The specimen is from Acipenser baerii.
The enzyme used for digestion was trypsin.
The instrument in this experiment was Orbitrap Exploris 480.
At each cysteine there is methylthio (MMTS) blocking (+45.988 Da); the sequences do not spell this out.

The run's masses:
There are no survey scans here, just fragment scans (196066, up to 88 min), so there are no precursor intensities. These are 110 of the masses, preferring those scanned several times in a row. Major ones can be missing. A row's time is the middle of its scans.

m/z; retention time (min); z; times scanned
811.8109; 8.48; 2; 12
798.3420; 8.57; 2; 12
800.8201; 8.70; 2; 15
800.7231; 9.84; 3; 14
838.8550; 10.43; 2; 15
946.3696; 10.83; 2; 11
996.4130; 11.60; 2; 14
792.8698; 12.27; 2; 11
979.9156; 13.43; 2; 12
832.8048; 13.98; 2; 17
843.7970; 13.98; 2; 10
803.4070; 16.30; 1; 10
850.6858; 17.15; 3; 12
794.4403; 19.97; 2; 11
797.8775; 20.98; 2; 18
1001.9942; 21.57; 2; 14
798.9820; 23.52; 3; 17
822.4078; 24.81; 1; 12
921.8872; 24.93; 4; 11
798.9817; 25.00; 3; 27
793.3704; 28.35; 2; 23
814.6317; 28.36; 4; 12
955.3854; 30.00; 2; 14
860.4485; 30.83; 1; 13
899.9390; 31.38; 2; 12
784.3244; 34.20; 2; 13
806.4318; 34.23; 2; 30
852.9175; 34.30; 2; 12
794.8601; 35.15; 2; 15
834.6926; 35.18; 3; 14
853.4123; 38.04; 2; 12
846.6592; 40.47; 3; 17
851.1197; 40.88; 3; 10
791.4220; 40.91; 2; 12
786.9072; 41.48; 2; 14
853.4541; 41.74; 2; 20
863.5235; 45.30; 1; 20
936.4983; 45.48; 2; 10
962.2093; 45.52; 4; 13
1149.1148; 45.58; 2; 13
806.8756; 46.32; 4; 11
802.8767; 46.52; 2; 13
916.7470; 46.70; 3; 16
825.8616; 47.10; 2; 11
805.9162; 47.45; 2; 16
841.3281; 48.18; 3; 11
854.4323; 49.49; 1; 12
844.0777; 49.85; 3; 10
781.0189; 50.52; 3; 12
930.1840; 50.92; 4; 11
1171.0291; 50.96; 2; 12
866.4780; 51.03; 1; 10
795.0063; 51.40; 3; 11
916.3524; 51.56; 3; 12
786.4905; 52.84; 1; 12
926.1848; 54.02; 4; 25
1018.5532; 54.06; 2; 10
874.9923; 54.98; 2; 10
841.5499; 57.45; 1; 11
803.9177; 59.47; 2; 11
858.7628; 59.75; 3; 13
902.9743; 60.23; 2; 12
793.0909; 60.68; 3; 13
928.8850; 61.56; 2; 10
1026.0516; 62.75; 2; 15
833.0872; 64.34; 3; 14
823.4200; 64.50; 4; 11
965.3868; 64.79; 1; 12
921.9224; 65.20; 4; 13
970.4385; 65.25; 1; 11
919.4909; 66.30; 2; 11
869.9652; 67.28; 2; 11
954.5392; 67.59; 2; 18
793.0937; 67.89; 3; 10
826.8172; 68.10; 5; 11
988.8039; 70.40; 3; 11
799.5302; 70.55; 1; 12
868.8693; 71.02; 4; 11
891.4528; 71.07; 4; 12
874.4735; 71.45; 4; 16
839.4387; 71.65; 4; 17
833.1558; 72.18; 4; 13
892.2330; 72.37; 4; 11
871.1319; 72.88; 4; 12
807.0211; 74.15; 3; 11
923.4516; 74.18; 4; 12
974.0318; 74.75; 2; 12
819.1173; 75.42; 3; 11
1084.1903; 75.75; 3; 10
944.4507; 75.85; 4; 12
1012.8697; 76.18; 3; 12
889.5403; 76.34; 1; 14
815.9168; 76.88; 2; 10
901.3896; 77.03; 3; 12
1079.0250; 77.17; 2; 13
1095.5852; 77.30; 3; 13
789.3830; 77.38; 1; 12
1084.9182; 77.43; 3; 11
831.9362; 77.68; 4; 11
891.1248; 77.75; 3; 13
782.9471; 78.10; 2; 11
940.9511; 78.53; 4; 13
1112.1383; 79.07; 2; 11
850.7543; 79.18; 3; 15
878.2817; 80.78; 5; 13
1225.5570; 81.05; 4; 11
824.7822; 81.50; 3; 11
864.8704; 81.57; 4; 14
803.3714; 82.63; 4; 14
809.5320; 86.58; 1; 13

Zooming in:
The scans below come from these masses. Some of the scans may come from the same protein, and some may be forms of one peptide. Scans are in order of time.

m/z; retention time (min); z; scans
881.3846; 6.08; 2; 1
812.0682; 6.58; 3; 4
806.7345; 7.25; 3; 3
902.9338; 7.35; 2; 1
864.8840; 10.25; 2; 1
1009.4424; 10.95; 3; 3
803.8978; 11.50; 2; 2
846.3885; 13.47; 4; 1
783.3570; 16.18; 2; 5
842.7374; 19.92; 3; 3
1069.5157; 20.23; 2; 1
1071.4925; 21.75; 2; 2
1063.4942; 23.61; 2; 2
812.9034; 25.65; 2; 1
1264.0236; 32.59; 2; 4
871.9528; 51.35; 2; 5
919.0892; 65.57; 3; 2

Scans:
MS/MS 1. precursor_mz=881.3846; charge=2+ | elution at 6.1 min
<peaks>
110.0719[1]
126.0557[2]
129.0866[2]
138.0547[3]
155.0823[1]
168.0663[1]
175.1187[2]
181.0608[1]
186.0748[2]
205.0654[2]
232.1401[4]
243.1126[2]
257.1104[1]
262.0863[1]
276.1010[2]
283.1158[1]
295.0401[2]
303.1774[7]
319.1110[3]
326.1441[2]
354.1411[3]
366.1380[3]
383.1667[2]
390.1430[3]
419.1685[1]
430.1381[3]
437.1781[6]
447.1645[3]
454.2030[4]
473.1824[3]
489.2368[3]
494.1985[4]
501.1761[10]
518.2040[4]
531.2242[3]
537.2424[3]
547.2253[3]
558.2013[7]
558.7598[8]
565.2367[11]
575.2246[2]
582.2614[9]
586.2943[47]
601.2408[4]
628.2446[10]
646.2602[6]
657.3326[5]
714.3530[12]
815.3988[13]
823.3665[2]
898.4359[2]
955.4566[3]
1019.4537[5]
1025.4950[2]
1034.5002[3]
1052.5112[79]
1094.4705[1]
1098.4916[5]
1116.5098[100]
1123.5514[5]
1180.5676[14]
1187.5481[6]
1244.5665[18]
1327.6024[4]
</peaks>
Sequence: GASGNMGAPGM[+15.9949]TGAPGEAGR
Probability correct: 95%
Alternative assignments: none
Fragment assignments: internal PG 155.0823, y1 175.1187, internal GM[+15.9949] 205.0654, y2 232.1401, y3 303.1774, internal SGNM 390.1430, y5 489.2368, b6-17 501.1761, b6 518.2040, internal PGM[+15.9949]TGA 531.2242, a7 547.2253, b7-17 558.2013, y12^2 558.7598, b7 575.2246, y6 586.2943, b8-18 628.2446, b8 646.2602, y7 657.3326, y8 714.3530, y9 815.3988, y10-64 898.4359, y11-64 955.4566, y11 1019.4537, y12-64 1052.5112, y12-18 1098.4916, y12 1116.5098, y13-64 1123.5514, y14-64 1180.5676, y13 1187.5481, y14 1244.5665

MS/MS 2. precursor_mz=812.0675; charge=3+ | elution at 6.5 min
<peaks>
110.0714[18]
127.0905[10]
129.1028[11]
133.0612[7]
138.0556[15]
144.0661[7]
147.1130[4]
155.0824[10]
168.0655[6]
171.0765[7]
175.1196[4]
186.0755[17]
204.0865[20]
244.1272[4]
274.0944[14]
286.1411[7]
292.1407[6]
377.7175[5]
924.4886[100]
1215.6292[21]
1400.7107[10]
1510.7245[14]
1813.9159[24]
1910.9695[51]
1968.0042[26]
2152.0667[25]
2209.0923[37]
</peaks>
Sequence: GPAGPSGPP[+15.9949]GKDGQPGHP[+15.9949]GPIGPAGSR
Probability correct: 30%
Alternative assignments: none
Fragment assignments: immonium H 110.0714, b2 155.0824, internal P[+15.9949]G 171.0765, y1 175.1196, internal PGH 292.1407, y8^2 377.7175, y10 924.4886, y13 1215.6292, y15 1400.7107, b17 1510.7245, y19 1813.9159, y20 1910.9695, y21 1968.0042, y23 2152.0667, y24 2209.0923

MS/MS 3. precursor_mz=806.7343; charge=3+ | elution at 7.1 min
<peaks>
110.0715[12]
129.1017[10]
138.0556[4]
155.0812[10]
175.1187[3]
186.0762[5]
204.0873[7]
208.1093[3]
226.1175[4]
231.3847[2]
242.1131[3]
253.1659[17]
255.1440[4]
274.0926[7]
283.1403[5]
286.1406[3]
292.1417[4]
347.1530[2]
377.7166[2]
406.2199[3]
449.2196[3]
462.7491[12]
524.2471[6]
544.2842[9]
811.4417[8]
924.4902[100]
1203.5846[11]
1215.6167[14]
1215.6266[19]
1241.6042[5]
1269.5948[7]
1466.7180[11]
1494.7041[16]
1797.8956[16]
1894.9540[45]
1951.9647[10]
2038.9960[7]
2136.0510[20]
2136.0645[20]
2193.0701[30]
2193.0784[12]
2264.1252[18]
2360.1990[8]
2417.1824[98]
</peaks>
Sequence: GPAGPSGPPGKDGQPGHP[+15.9949]GPIGPAGSR
Probability correct: 90%
Alternative assignments: none
Fragment assignments: immonium H 110.0715, b2 155.0812, y1 175.1187, b3-18 208.1093, b3 226.1175, internal GPS 242.1131, a4 255.1440, b4 283.1403, internal PGH 292.1417, y8^2 377.7166, y9^2 406.2199, b6-18 449.2196, y10^2 462.7491, b7 524.2471, y6 544.2842, y9 811.4417, y10 924.4902, b14 1203.5846, y13 1215.6266, a17 1466.7180, b17 1494.7041, y19 1797.8956, y20 1894.9540, y21 1951.9647, y22 2038.9960, y23 2136.0645, y24 2193.0784, y25 2264.1252

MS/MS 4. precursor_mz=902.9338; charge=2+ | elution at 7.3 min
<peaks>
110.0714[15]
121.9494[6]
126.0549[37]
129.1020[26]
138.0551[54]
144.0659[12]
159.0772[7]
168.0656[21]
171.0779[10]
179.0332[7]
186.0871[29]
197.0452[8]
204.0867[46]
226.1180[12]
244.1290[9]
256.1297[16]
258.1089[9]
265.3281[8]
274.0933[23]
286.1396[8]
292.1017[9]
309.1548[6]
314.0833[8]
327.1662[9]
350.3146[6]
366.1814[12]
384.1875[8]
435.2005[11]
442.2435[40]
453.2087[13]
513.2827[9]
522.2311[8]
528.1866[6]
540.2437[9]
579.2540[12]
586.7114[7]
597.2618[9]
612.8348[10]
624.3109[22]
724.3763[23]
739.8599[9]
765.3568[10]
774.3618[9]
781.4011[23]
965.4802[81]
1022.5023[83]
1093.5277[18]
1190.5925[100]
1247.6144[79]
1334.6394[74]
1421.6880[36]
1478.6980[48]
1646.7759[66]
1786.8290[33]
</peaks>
Sequence: TGPAGSSGPAGPSGPGGSPGPR
Probability correct: 99%
Alternative assignments: none
Fragment assignments: b2 159.0772, internal GPA 226.1180, b3 256.1297, b4-18 309.1548, b4 327.1662, b5-18 366.1814, b5 384.1875, b6-18 453.2087, y5 513.2827, b7-18 540.2437, b8-18 597.2618, y15^2 624.3109, y8 724.3763, y18^2 739.8599, b10-18 765.3568, y9 781.4011, y11 965.4802, y12 1022.5023, y13 1093.5277, y14 1190.5925, y15 1247.6144, y16 1334.6394, y17 1421.6880, y18 1478.6980, y20 1646.7759

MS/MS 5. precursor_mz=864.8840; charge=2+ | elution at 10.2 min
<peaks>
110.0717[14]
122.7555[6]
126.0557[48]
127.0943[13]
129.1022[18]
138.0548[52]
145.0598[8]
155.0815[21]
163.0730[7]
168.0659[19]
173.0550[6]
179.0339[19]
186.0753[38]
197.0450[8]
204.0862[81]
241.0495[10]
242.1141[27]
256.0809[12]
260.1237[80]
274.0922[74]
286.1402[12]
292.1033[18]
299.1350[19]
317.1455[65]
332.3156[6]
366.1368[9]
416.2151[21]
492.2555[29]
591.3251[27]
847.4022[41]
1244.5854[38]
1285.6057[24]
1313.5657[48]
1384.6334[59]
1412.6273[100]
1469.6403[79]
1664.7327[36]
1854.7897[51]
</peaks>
Sequence: GDSGPAGRP[+15.9949]GEQGMVGPSG
Probability correct: 80%
Alternative assignments: GDSGPAGRPGEQGM[+15.9949]VGPSG (prob. 10%)
The peaks do not settle the modification site.
Fragment assignments, taking the likeliest candidate: a2 145.0598, internal GP 155.0815, y2 163.0730, b2 173.0550, y3-18 242.1141, y3 260.1237, y4-18 299.1350, y4 317.1455, y5 416.2151, y13 1244.5854, b14 1313.5657, a15 1384.6334, b15 1412.6273, b16 1469.6403

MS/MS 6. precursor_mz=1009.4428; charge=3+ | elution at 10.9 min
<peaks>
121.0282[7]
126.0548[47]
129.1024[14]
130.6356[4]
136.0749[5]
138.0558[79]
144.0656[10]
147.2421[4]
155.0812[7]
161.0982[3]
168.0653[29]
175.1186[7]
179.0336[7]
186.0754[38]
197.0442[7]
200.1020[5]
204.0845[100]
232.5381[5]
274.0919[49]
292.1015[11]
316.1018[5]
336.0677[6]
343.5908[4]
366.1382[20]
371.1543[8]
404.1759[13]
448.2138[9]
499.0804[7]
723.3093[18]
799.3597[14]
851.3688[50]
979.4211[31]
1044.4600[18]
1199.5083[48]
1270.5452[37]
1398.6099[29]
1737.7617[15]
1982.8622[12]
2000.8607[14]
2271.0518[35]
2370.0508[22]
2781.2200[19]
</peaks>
Sequence: SGTPGTDGGKGEPGNTGSAGAAGYQGASGMSGER
Probability correct: 90%
Alternative assignments: none
Fragment assignments: immonium Y 136.0749, y1 175.1186, internal AGA 200.1020, internal PGTD 371.1543, y4 448.2138, y7 723.3093, y9 851.3688, y10 979.4211, b12 1044.4600, y12 1199.5083, y13 1270.5452, y15 1398.6099, y22 1982.8622, y31 2781.2200

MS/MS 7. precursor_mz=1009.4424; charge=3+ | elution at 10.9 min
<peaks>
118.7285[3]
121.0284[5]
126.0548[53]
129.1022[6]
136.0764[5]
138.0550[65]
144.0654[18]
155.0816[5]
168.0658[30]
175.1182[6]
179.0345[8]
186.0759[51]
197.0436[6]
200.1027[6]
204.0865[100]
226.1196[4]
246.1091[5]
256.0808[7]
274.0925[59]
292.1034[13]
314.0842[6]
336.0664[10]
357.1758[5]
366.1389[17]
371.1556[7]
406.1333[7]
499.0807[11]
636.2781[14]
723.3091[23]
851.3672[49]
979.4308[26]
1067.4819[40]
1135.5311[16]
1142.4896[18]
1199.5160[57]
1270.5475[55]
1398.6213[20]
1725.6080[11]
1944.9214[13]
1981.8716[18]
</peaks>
Same precursor as scan 6 and at about the same time. Recurring here: scan 6's y1, y7, y9, y10, y12, y13 and y15.
Sequence: SGTPGTDGGKGEPGNTGSAGAAGYQGASGMSGER
Probability correct: 90%
Alternative assignments: none
Fragment assignments: immonium Y 136.0764, y1 175.1182, internal AGA 200.1027, b3 246.1091, internal TPGT 357.1758, internal PGTD 371.1556, y6 636.2781, y7 723.3091, y9 851.3672, y10 979.4308, y11 1142.4896, y12 1199.5160, y13 1270.5475, y15 1398.6213

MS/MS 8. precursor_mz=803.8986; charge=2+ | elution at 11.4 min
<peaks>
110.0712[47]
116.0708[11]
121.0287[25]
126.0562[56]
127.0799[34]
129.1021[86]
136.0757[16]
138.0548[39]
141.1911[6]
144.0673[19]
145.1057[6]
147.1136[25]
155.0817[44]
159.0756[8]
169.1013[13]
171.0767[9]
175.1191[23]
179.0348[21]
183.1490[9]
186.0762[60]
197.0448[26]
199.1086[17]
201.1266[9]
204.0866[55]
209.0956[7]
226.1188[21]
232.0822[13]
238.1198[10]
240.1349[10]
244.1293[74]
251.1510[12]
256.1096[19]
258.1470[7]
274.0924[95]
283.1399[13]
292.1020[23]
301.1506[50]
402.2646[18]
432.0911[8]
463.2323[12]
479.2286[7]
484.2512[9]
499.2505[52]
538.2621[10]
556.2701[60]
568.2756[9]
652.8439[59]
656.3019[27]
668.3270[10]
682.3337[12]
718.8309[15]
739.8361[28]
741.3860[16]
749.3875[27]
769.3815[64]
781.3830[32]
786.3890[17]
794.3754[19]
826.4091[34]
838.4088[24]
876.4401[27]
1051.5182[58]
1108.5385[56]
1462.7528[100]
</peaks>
Sequence: GPGGSKGDIGPQGPTGPAG
Probability correct: 99%
Alternative assignments: none
Fragment assignments: b2 155.0817, y3-18 226.1188, y3 244.1293, y4-18 283.1399, y4 301.1506, b6 484.2512, y6 499.2505, y7-18 538.2621, y7 556.2701, b8 656.3019, b16^2 682.3337, a9 741.3860, b9 769.3815, y9 781.3830, b10 826.4091, y10 838.4088, b12 1051.5182, b13 1108.5385

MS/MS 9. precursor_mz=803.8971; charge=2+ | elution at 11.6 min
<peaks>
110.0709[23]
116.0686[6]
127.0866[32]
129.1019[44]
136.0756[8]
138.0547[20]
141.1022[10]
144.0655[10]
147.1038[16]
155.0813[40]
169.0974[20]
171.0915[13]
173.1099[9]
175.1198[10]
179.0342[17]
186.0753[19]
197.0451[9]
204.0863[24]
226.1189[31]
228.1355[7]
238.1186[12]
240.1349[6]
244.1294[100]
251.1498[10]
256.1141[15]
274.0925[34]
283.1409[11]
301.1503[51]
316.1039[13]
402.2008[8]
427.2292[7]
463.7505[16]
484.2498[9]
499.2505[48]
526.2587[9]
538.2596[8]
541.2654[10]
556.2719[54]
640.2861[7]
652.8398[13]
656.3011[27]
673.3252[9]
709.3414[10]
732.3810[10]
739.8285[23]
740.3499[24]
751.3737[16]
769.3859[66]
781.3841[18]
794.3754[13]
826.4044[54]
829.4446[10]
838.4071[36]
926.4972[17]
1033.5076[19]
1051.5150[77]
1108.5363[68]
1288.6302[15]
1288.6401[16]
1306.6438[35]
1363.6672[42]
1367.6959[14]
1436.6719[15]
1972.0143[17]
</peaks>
The same precursor as scan 8 and at about the same time. Recurring here: that scan's b12, b13, y3, y4, y6, y7, y9 and y10.
Sequence: GPGGSKGDIGPQGPTGPAG
Probability correct: 99%
Alternative assignments: none
Fragment assignments: a2 127.0866, internal PA-28 141.1022, b2 155.0813, internal PA 169.0974, y3-18 226.1189, y3 244.1294, y4-18 283.1409, y4 301.1503, y5 402.2008, internal PGGSK 427.2292, b6 484.2498, y6 499.2505, b12^2 526.2587, y7-18 538.2596, b7 541.2654, y7 556.2719, b8 656.3011, b16-18^2 673.3252, b9-18 751.3737, b9 769.3859, y9 781.3841, b10 826.4044, y10 838.4071, b12-18 1033.5076, b12 1051.5150, b13 1108.5363, b15-18 1288.6302, b15 1306.6438, b16 1363.6672

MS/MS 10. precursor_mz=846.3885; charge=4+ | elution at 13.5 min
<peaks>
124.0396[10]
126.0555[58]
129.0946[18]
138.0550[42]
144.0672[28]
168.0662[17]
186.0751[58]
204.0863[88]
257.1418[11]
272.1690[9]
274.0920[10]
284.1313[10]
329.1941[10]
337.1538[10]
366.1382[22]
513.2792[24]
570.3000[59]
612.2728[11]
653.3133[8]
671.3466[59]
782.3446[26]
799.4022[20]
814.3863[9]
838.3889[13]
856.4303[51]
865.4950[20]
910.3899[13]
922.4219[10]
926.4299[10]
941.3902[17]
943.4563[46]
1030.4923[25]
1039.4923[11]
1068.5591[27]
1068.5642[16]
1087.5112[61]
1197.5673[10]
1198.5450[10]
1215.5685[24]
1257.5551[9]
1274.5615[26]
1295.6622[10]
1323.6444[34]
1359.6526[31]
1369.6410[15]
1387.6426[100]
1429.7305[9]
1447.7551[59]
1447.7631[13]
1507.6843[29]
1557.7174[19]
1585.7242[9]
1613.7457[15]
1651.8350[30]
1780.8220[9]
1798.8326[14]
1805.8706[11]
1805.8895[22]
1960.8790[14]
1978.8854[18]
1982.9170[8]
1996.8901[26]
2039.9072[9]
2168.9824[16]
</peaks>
Sequence: GMKGLRGHSGMQ[+0.9840]GLPGPSGSSGEQGSSGQTGPSGPR as its M+1 isotope
Probability correct: 80%
Alternative assignments: none
Fragment assignments: y5^2 257.1418, y2 272.1690, y3 329.1941, y5 513.2792, y6 570.3000, y7 671.3466, y8 799.4022, y9 856.4303, y10-17 926.4299, y10 943.4563, y11 1030.4923, y12 1087.5112, y13-18 1197.5673, y13-17 1198.5450, y13 1215.5685

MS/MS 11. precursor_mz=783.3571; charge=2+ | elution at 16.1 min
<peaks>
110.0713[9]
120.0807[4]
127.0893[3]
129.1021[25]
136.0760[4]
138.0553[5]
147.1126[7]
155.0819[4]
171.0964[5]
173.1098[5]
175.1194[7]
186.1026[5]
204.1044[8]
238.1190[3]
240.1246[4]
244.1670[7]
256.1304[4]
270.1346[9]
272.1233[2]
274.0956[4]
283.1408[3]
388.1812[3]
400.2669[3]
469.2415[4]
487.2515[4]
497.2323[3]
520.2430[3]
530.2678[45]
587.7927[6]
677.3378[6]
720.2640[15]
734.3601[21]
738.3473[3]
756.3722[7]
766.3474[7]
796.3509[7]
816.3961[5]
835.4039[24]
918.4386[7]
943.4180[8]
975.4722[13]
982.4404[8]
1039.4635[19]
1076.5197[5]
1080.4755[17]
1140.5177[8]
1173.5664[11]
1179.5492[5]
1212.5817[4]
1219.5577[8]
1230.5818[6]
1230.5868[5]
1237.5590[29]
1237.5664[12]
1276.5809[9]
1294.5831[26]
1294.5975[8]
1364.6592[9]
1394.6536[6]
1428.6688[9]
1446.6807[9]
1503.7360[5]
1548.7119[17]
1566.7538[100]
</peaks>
Sequence: GDVGPTGM[+15.9949]TGFP[+15.9949]GGAGR
Probability correct: 70%
Alternative assignments: none
Fragment assignments: immonium F 120.0807, y1 175.1194, internal GPT-18 238.1190, internal GPT 256.1304, b3 272.1233, y11^2 520.2430, y6 530.2678, y7 677.3378, y8 734.3601, y9 835.4039, y10-64 918.4386, y11-64 975.4722, y10 982.4404, y11 1039.4635, y12-64 1076.5197, y12 1140.5177, y13-64 1173.5664, y13-18 1219.5577, y14-64 1230.5868, y13 1237.5664, y14-18 1276.5809, y14 1294.5831

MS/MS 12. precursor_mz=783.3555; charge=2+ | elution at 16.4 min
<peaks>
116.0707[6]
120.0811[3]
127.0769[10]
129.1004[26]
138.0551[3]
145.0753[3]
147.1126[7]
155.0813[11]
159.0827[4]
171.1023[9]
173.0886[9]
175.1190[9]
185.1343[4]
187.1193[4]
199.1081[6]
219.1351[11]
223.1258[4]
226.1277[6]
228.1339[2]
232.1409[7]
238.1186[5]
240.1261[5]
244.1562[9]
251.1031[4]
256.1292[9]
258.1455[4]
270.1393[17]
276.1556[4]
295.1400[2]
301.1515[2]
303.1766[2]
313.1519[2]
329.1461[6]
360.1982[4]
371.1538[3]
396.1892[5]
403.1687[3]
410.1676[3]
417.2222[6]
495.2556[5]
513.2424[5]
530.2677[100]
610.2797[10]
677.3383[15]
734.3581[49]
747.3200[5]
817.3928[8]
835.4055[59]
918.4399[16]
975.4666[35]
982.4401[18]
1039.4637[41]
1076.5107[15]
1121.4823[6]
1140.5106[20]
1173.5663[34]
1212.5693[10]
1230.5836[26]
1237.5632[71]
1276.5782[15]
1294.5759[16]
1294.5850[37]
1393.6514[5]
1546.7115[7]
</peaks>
Sequence: GDVGPTGM[+15.9949]TGFP[+15.9949]GGAGR
Probability correct: 90%
Alternative assignments: none
Fragment assignments: immonium F 120.0811, internal GP 155.0813, y1 175.1190, internal PT 199.1081, y2 232.1409, internal GPT-18 238.1186, internal GPT 256.1292, a4 301.1515, y3 303.1766, internal GPTG 313.1519, b4 329.1461, y4 360.1982, y5 417.2222, y6-17 513.2424, y6 530.2677, y13-18^2 610.2797, y7 677.3383, y8 734.3581, y9-18 817.3928, y9 835.4055, y10-64 918.4399, y11-64 975.4666, y10 982.4401, y11 1039.4637, y12-64 1076.5107, y12 1140.5106, y13-64 1173.5663, y14-64 1230.5836, y13 1237.5632, y14-18 1276.5782, y14 1294.5850, y15 1393.6514

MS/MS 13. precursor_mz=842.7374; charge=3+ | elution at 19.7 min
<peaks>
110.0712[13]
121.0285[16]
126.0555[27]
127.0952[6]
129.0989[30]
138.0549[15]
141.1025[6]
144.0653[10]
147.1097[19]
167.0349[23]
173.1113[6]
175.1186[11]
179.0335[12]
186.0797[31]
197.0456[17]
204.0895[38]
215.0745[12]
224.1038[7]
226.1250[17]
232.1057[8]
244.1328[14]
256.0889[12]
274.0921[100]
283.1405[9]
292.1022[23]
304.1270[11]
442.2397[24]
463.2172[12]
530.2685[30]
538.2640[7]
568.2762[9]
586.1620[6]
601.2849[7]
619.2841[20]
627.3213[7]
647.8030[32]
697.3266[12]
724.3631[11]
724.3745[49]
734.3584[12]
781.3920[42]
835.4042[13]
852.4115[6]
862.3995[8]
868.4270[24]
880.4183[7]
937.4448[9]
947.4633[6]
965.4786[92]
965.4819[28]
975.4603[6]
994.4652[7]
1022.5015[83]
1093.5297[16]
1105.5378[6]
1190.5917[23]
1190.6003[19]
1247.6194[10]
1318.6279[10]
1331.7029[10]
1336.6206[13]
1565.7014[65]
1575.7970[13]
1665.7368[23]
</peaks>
Compared with scan 4, this peptide measures about 721.34 Da heavier. Recurring here: scan 4's y8, y9, y11, y12, y13, y14 and y15. Shifted by that mass: that scan's b2 to 880.4183 (b10 here), b5 to 1105.5378 (b13 here).
Sequence: GDIGPQGPTGPAGSSGPAGPSGPGGSPGPR
Probability correct: 90%
Alternative assignments: none
Fragment assignments: y1 175.1186, internal GPQ 283.1405, y13-18^2 538.2640, b6 568.2762, y7 627.3213, y8 724.3745, y9 781.3920, y21^2 852.4115, b10-18 862.3995, y10 868.4270, b10 880.4183, y11-18 947.4633, y11 965.4786, y12 1022.5015, y13 1093.5297, b13 1105.5378, y14 1190.5917, y15 1247.6194, b16 1336.6206

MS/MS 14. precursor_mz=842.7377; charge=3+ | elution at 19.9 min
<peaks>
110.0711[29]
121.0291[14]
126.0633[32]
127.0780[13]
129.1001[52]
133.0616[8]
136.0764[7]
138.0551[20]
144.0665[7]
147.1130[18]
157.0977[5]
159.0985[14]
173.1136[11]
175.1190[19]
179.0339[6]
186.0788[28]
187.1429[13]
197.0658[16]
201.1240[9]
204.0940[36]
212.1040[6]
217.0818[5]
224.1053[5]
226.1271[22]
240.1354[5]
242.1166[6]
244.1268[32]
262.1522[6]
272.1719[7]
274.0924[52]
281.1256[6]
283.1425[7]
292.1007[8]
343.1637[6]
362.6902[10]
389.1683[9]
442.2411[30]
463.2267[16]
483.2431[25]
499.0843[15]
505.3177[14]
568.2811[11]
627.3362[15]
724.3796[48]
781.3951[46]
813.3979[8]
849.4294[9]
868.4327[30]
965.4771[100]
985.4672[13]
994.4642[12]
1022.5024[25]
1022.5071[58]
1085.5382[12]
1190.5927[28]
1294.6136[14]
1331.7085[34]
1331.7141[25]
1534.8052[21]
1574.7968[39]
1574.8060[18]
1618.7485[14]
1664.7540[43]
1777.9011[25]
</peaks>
The same precursor as scan 13 and at about the same time. The peaks in common include scan 13's y1, y8, y9, y10, y11, y12 and y14.
Sequence: GDIGPQGPTGPAGSSGPAGPSGPGGSPGPR
Probability correct: 90%
Alternative assignments: none
Fragment assignments: y1 175.1190, internal GPG 212.1040, y2 272.1719, internal GPQ 283.1425, b4 343.1637, y8^2 362.6902, y11^2 483.2431, y8 724.3796, y9 781.3951, y10 868.4327, y11 965.4771, y12 1022.5024, y14 1190.5927

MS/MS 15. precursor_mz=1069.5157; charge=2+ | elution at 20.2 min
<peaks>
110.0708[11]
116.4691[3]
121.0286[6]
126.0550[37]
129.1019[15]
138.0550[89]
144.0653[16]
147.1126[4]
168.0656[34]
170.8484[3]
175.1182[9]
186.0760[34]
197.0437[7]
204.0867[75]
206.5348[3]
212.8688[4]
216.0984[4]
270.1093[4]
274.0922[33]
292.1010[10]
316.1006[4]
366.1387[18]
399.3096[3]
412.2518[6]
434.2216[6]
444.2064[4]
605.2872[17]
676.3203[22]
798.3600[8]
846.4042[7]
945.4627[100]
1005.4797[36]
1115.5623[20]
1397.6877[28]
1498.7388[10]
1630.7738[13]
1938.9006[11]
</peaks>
Sequence: GAAGPDGNTGPQGLP[+15.9949]GVAGNTGEK
Probability correct: 40%
Alternative assignments: none
Fragment assignments: y1-18 129.1019, y1 147.1126, internal GPD 270.1093, y4 434.2216, y6 605.2872, y7 676.3203, y10 945.4627, y22^2 1005.4797, y12 1115.5623, y15 1397.6877, y16 1498.7388, y21 1938.9006

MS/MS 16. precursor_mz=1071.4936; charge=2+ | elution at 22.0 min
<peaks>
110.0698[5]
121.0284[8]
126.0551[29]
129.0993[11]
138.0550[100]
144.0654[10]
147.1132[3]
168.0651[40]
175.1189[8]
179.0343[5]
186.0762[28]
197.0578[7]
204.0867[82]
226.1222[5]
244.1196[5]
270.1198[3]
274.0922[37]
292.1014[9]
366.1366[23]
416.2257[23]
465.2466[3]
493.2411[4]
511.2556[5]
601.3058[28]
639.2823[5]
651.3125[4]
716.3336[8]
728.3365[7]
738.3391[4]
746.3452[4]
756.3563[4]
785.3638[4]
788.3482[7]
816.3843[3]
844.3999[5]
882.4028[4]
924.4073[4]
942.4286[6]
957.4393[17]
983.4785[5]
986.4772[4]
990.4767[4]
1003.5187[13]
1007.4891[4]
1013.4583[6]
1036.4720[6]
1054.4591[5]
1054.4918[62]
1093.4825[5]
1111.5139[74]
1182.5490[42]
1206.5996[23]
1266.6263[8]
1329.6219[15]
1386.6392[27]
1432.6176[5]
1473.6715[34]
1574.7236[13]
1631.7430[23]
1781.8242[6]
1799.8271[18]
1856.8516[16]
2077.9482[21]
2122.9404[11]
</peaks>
Sequence: GEVGPAGTSGFAGPP[+15.9949]GADGQP[+15.9949]GAR
Probability correct: 75%
Alternative assignments: none
Fragment assignments: y1 175.1189, y4 416.2257, b6-18 493.2411, b6 511.2556, y6 601.3058, b8-18 651.3125, y7 716.3336, y16-18^2 728.3365, b9-18 738.3391, b9 756.3563, y9 844.3999, b11-18 942.4286, y10 957.4393, y11-18 1036.4720, y11 1054.4918, y12 1111.5139, y13 1182.5490, y14 1329.6219, y15 1386.6392, y16 1473.6715, y17 1574.7236, y18 1631.7430, y20-18 1781.8242, y20 1799.8271, y21 1856.8516

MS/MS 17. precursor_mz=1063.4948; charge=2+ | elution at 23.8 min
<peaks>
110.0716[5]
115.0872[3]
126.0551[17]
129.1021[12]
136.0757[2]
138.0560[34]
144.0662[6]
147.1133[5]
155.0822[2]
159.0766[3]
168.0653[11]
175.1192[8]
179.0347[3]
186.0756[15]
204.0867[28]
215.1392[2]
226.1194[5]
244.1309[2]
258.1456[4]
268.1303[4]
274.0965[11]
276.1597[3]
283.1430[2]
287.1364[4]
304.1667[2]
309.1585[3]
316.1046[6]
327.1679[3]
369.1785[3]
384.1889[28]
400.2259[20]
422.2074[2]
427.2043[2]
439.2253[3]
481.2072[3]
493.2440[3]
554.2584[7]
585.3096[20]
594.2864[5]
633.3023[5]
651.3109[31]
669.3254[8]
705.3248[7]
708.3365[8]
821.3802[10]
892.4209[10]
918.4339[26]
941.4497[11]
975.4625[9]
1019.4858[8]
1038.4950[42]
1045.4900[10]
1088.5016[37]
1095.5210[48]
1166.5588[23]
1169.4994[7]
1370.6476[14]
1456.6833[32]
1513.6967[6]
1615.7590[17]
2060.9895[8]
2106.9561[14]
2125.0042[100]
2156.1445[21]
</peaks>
Sequence: GEVGPAGTSGFAGPP[+15.9949]GADGQPGAR
Probability correct: 35%
Alternative assignments: none
Fragment assignments: a2 159.0766, y1 175.1192, internal GPA 226.1194, a3 258.1456, b3-18 268.1303, internal GQP 283.1430, internal PAGT 327.1679, y4 400.2259, b5-18 422.2074, b6-18 493.2440, y6 585.3096, b8-18 651.3109, b8 669.3254, y20^2 892.4209, y10 941.4497, y11 1038.4950, b13 1088.5016, y12 1095.5210, y13 1166.5588, y15 1370.6476, y18 1615.7590

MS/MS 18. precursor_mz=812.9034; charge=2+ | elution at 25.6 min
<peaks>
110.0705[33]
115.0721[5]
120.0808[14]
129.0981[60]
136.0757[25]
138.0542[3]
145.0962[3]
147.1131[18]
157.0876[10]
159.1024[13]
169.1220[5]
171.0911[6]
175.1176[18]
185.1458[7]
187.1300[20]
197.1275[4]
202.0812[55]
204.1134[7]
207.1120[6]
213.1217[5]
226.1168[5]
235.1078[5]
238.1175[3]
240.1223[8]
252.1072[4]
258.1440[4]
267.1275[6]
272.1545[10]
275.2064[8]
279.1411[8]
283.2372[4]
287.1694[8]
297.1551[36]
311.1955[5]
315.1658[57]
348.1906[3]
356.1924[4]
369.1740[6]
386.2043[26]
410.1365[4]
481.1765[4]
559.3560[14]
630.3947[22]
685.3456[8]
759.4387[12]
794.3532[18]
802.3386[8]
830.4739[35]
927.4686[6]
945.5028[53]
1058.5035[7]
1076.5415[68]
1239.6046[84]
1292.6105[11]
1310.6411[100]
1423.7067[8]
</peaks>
Sequence: NSIAYMDAEAGNLKK
Probability correct: 99%
Alternative assignments: none
Fragment assignments: immonium Y 136.0757, y1 147.1131, b2 202.0812, internal AY-28 207.1120, internal AY 235.1078, y2 275.2064, a3 287.1694, b3-18 297.1551, b3 315.1658, internal IAY 348.1906, internal AGNL 356.1924, b4-17 369.1740, b4 386.2043, internal YMD 410.1365, internal AYMD 481.1765, y5 559.3560, y6 630.3947, y7 759.4387, y8 830.4739, y9 945.5028, y10 1076.5415, y11 1239.6046, y12 1310.6411

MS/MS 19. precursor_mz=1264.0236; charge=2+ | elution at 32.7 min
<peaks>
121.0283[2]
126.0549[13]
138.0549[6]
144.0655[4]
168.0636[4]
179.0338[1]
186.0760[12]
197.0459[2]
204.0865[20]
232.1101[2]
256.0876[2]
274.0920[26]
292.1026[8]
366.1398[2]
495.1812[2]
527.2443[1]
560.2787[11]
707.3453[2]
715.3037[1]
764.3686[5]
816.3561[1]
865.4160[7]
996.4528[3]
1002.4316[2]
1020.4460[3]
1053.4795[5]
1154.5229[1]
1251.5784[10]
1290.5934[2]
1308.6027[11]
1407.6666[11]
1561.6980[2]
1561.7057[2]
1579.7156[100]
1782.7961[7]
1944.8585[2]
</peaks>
Sequence: unassigned

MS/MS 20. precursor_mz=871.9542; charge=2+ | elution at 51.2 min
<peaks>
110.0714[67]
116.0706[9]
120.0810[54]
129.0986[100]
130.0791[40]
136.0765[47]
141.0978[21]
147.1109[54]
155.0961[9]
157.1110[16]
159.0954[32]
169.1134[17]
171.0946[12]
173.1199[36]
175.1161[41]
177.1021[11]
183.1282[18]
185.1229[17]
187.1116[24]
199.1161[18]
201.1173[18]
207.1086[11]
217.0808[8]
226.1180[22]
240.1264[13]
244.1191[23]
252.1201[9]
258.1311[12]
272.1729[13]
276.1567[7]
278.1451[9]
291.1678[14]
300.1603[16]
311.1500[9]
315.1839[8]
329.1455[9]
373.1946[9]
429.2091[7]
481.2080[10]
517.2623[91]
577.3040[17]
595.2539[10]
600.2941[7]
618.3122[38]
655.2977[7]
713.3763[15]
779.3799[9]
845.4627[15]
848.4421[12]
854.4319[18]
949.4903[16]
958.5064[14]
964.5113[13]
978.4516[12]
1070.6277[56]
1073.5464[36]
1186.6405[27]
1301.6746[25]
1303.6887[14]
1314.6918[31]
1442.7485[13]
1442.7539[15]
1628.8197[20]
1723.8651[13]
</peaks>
Sequence: SLNNQIDNLLTPEGSK
Probability correct: 99%
Alternative assignments: none
Fragment assignments: y1 147.1109, y3 291.1678, b4 429.2091, y5 517.2623, y6-18 600.2941, y6 618.3122, y7-18 713.3763, y9 958.5064, y10 1073.5464, y11 1186.6405, y12 1314.6918

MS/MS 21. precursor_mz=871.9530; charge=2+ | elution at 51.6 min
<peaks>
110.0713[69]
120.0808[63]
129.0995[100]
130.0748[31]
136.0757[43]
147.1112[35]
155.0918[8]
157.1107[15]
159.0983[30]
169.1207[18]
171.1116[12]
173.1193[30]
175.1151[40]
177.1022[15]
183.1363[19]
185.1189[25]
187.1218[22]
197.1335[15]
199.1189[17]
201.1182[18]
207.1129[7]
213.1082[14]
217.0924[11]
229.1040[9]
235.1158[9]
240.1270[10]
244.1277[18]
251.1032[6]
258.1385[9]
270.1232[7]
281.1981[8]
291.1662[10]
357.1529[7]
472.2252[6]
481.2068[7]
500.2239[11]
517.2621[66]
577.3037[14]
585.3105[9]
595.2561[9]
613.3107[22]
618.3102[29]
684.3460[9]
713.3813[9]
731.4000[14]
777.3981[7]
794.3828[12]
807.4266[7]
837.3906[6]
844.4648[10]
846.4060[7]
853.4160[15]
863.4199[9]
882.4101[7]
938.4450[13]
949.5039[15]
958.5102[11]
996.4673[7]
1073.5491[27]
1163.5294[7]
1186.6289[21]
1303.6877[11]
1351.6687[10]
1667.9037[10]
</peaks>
Same precursor as scan 20 and at about the same time. The peaks in common include scan 20's y1, y3, y5, y6, y9, y10 and y11.
Sequence: SLNNQIDNLLTPEGSK
Probability correct: 99%
Alternative assignments: none
Fragment assignments: y1 147.1112, y3 291.1662, internal NNQ 357.1529, y5 517.2621, y11-17^2 585.3105, y6 618.3102, y7-18 713.3813, y7 731.4000, y9 958.5102, y10 1073.5491, y11 1186.6289

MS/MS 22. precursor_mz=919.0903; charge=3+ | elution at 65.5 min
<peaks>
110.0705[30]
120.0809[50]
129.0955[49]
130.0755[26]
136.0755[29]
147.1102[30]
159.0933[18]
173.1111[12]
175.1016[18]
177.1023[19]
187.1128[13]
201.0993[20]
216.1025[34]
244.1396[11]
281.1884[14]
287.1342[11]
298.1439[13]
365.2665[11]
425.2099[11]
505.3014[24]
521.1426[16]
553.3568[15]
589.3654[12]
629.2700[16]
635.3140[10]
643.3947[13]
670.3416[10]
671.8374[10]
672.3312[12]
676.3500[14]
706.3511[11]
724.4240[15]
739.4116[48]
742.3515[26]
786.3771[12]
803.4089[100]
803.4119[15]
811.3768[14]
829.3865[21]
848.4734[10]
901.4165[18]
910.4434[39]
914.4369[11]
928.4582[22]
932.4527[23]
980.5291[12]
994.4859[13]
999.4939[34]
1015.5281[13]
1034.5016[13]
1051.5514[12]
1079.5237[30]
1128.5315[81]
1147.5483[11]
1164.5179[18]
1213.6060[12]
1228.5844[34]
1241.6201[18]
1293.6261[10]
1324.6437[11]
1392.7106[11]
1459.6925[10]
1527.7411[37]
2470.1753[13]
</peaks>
Sequence: AYHEQLSVAEITNACFEPSNQMVK
Probability correct: 99%
Alternative assignments: none
Fragment assignments: immonium H 110.0705, immonium F 120.0809, immonium Y 136.0755, y1 147.1102, internal TNA 287.1342, b5 629.2700, b12^2 671.8374, y6 706.3511, b6 742.3515, y7-17 786.3771, y7 803.4089, b7-18 811.3768, b7 829.3865, b8-18 910.4434, y8-18 914.4369, b8 928.4582, y8 932.4527, b9 999.4939, y9 1079.5237, b10 1128.5315, b11 1241.6201, b12-18 1324.6437, b14 1527.7411

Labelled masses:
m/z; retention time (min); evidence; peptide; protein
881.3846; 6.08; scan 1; GASGNMGAPGM[+15.9949]TGAPGEAGR; col1a2
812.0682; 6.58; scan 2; GPAGPSGPP[+15.9949]GKDGQPGHP[+15.9949]GPIGPAGSR (only a guess); a variant or close relative of col1a2, if the peptide is right
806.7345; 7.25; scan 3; GPAGPSGPPGKDGQPGHP[+15.9949]GPIGPAGSR; a variant or close relative of col1a2
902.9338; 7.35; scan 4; TGPAGSSGPAGPSGPGGSPGPR; col1a2
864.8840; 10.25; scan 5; GDSGPAGRP[+15.9949]GEQGMVGPSG (site uncertain); col1a2
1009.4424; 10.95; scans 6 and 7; SGTPGTDGGKGEPGNTGSAGAAGYQGASGMSGER; col1a2
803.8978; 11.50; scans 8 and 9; GPGGSKGDIGPQGPTGPAG; col1a2
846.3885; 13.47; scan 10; GMKGLRGHSGMQ[+0.9840]GLPGPSGSSGEQGSSGQTGPSGPR as its M+1 isotope (uncertain); col1a2, if the peptide is right
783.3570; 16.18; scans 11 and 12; GDVGPTGM[+15.9949]TGFP[+15.9949]GGAGR; col1a2
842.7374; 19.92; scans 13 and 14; GDIGPQGPTGPAGSSGPAGPSGPGGSPGPR; col1a2
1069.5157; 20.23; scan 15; GAAGPDGNTGPQGLP[+15.9949]GVAGNTGEK (only a guess); col1a2, if the peptide is right
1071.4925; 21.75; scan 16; GEVGPAGTSGFAGPP[+15.9949]GADGQP[+15.9949]GAR (uncertain); col1a2, if the peptide is right
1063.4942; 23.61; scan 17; GEVGPAGTSGFAGPP[+15.9949]GADGQPGAR (only a guess); col1a2, if the peptide is right
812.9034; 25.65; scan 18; NSIAYMDAEAGNLKK; col1a2
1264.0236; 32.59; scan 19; no label; -
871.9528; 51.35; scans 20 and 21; SLNNQIDNLLTPEGSK; col1a2
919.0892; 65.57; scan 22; AYHEQLSVAEITNACFEPSNQMVK; a variant or close relative of Tubulin alpha chain (A0A444UF55)

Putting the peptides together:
- Scans 1, 3, 4, 5, 6, 7, 8, 9, 12, 13, 14, 18, 20 and 21: 10 peptides of Collagen alpha-2(I) chain-like (col1a2, A0AAD8LRX8, Acipenser oxyrinchus) or of its close relatives. Scans 2, 10, 11, 15, 16 and 17 may belong here too.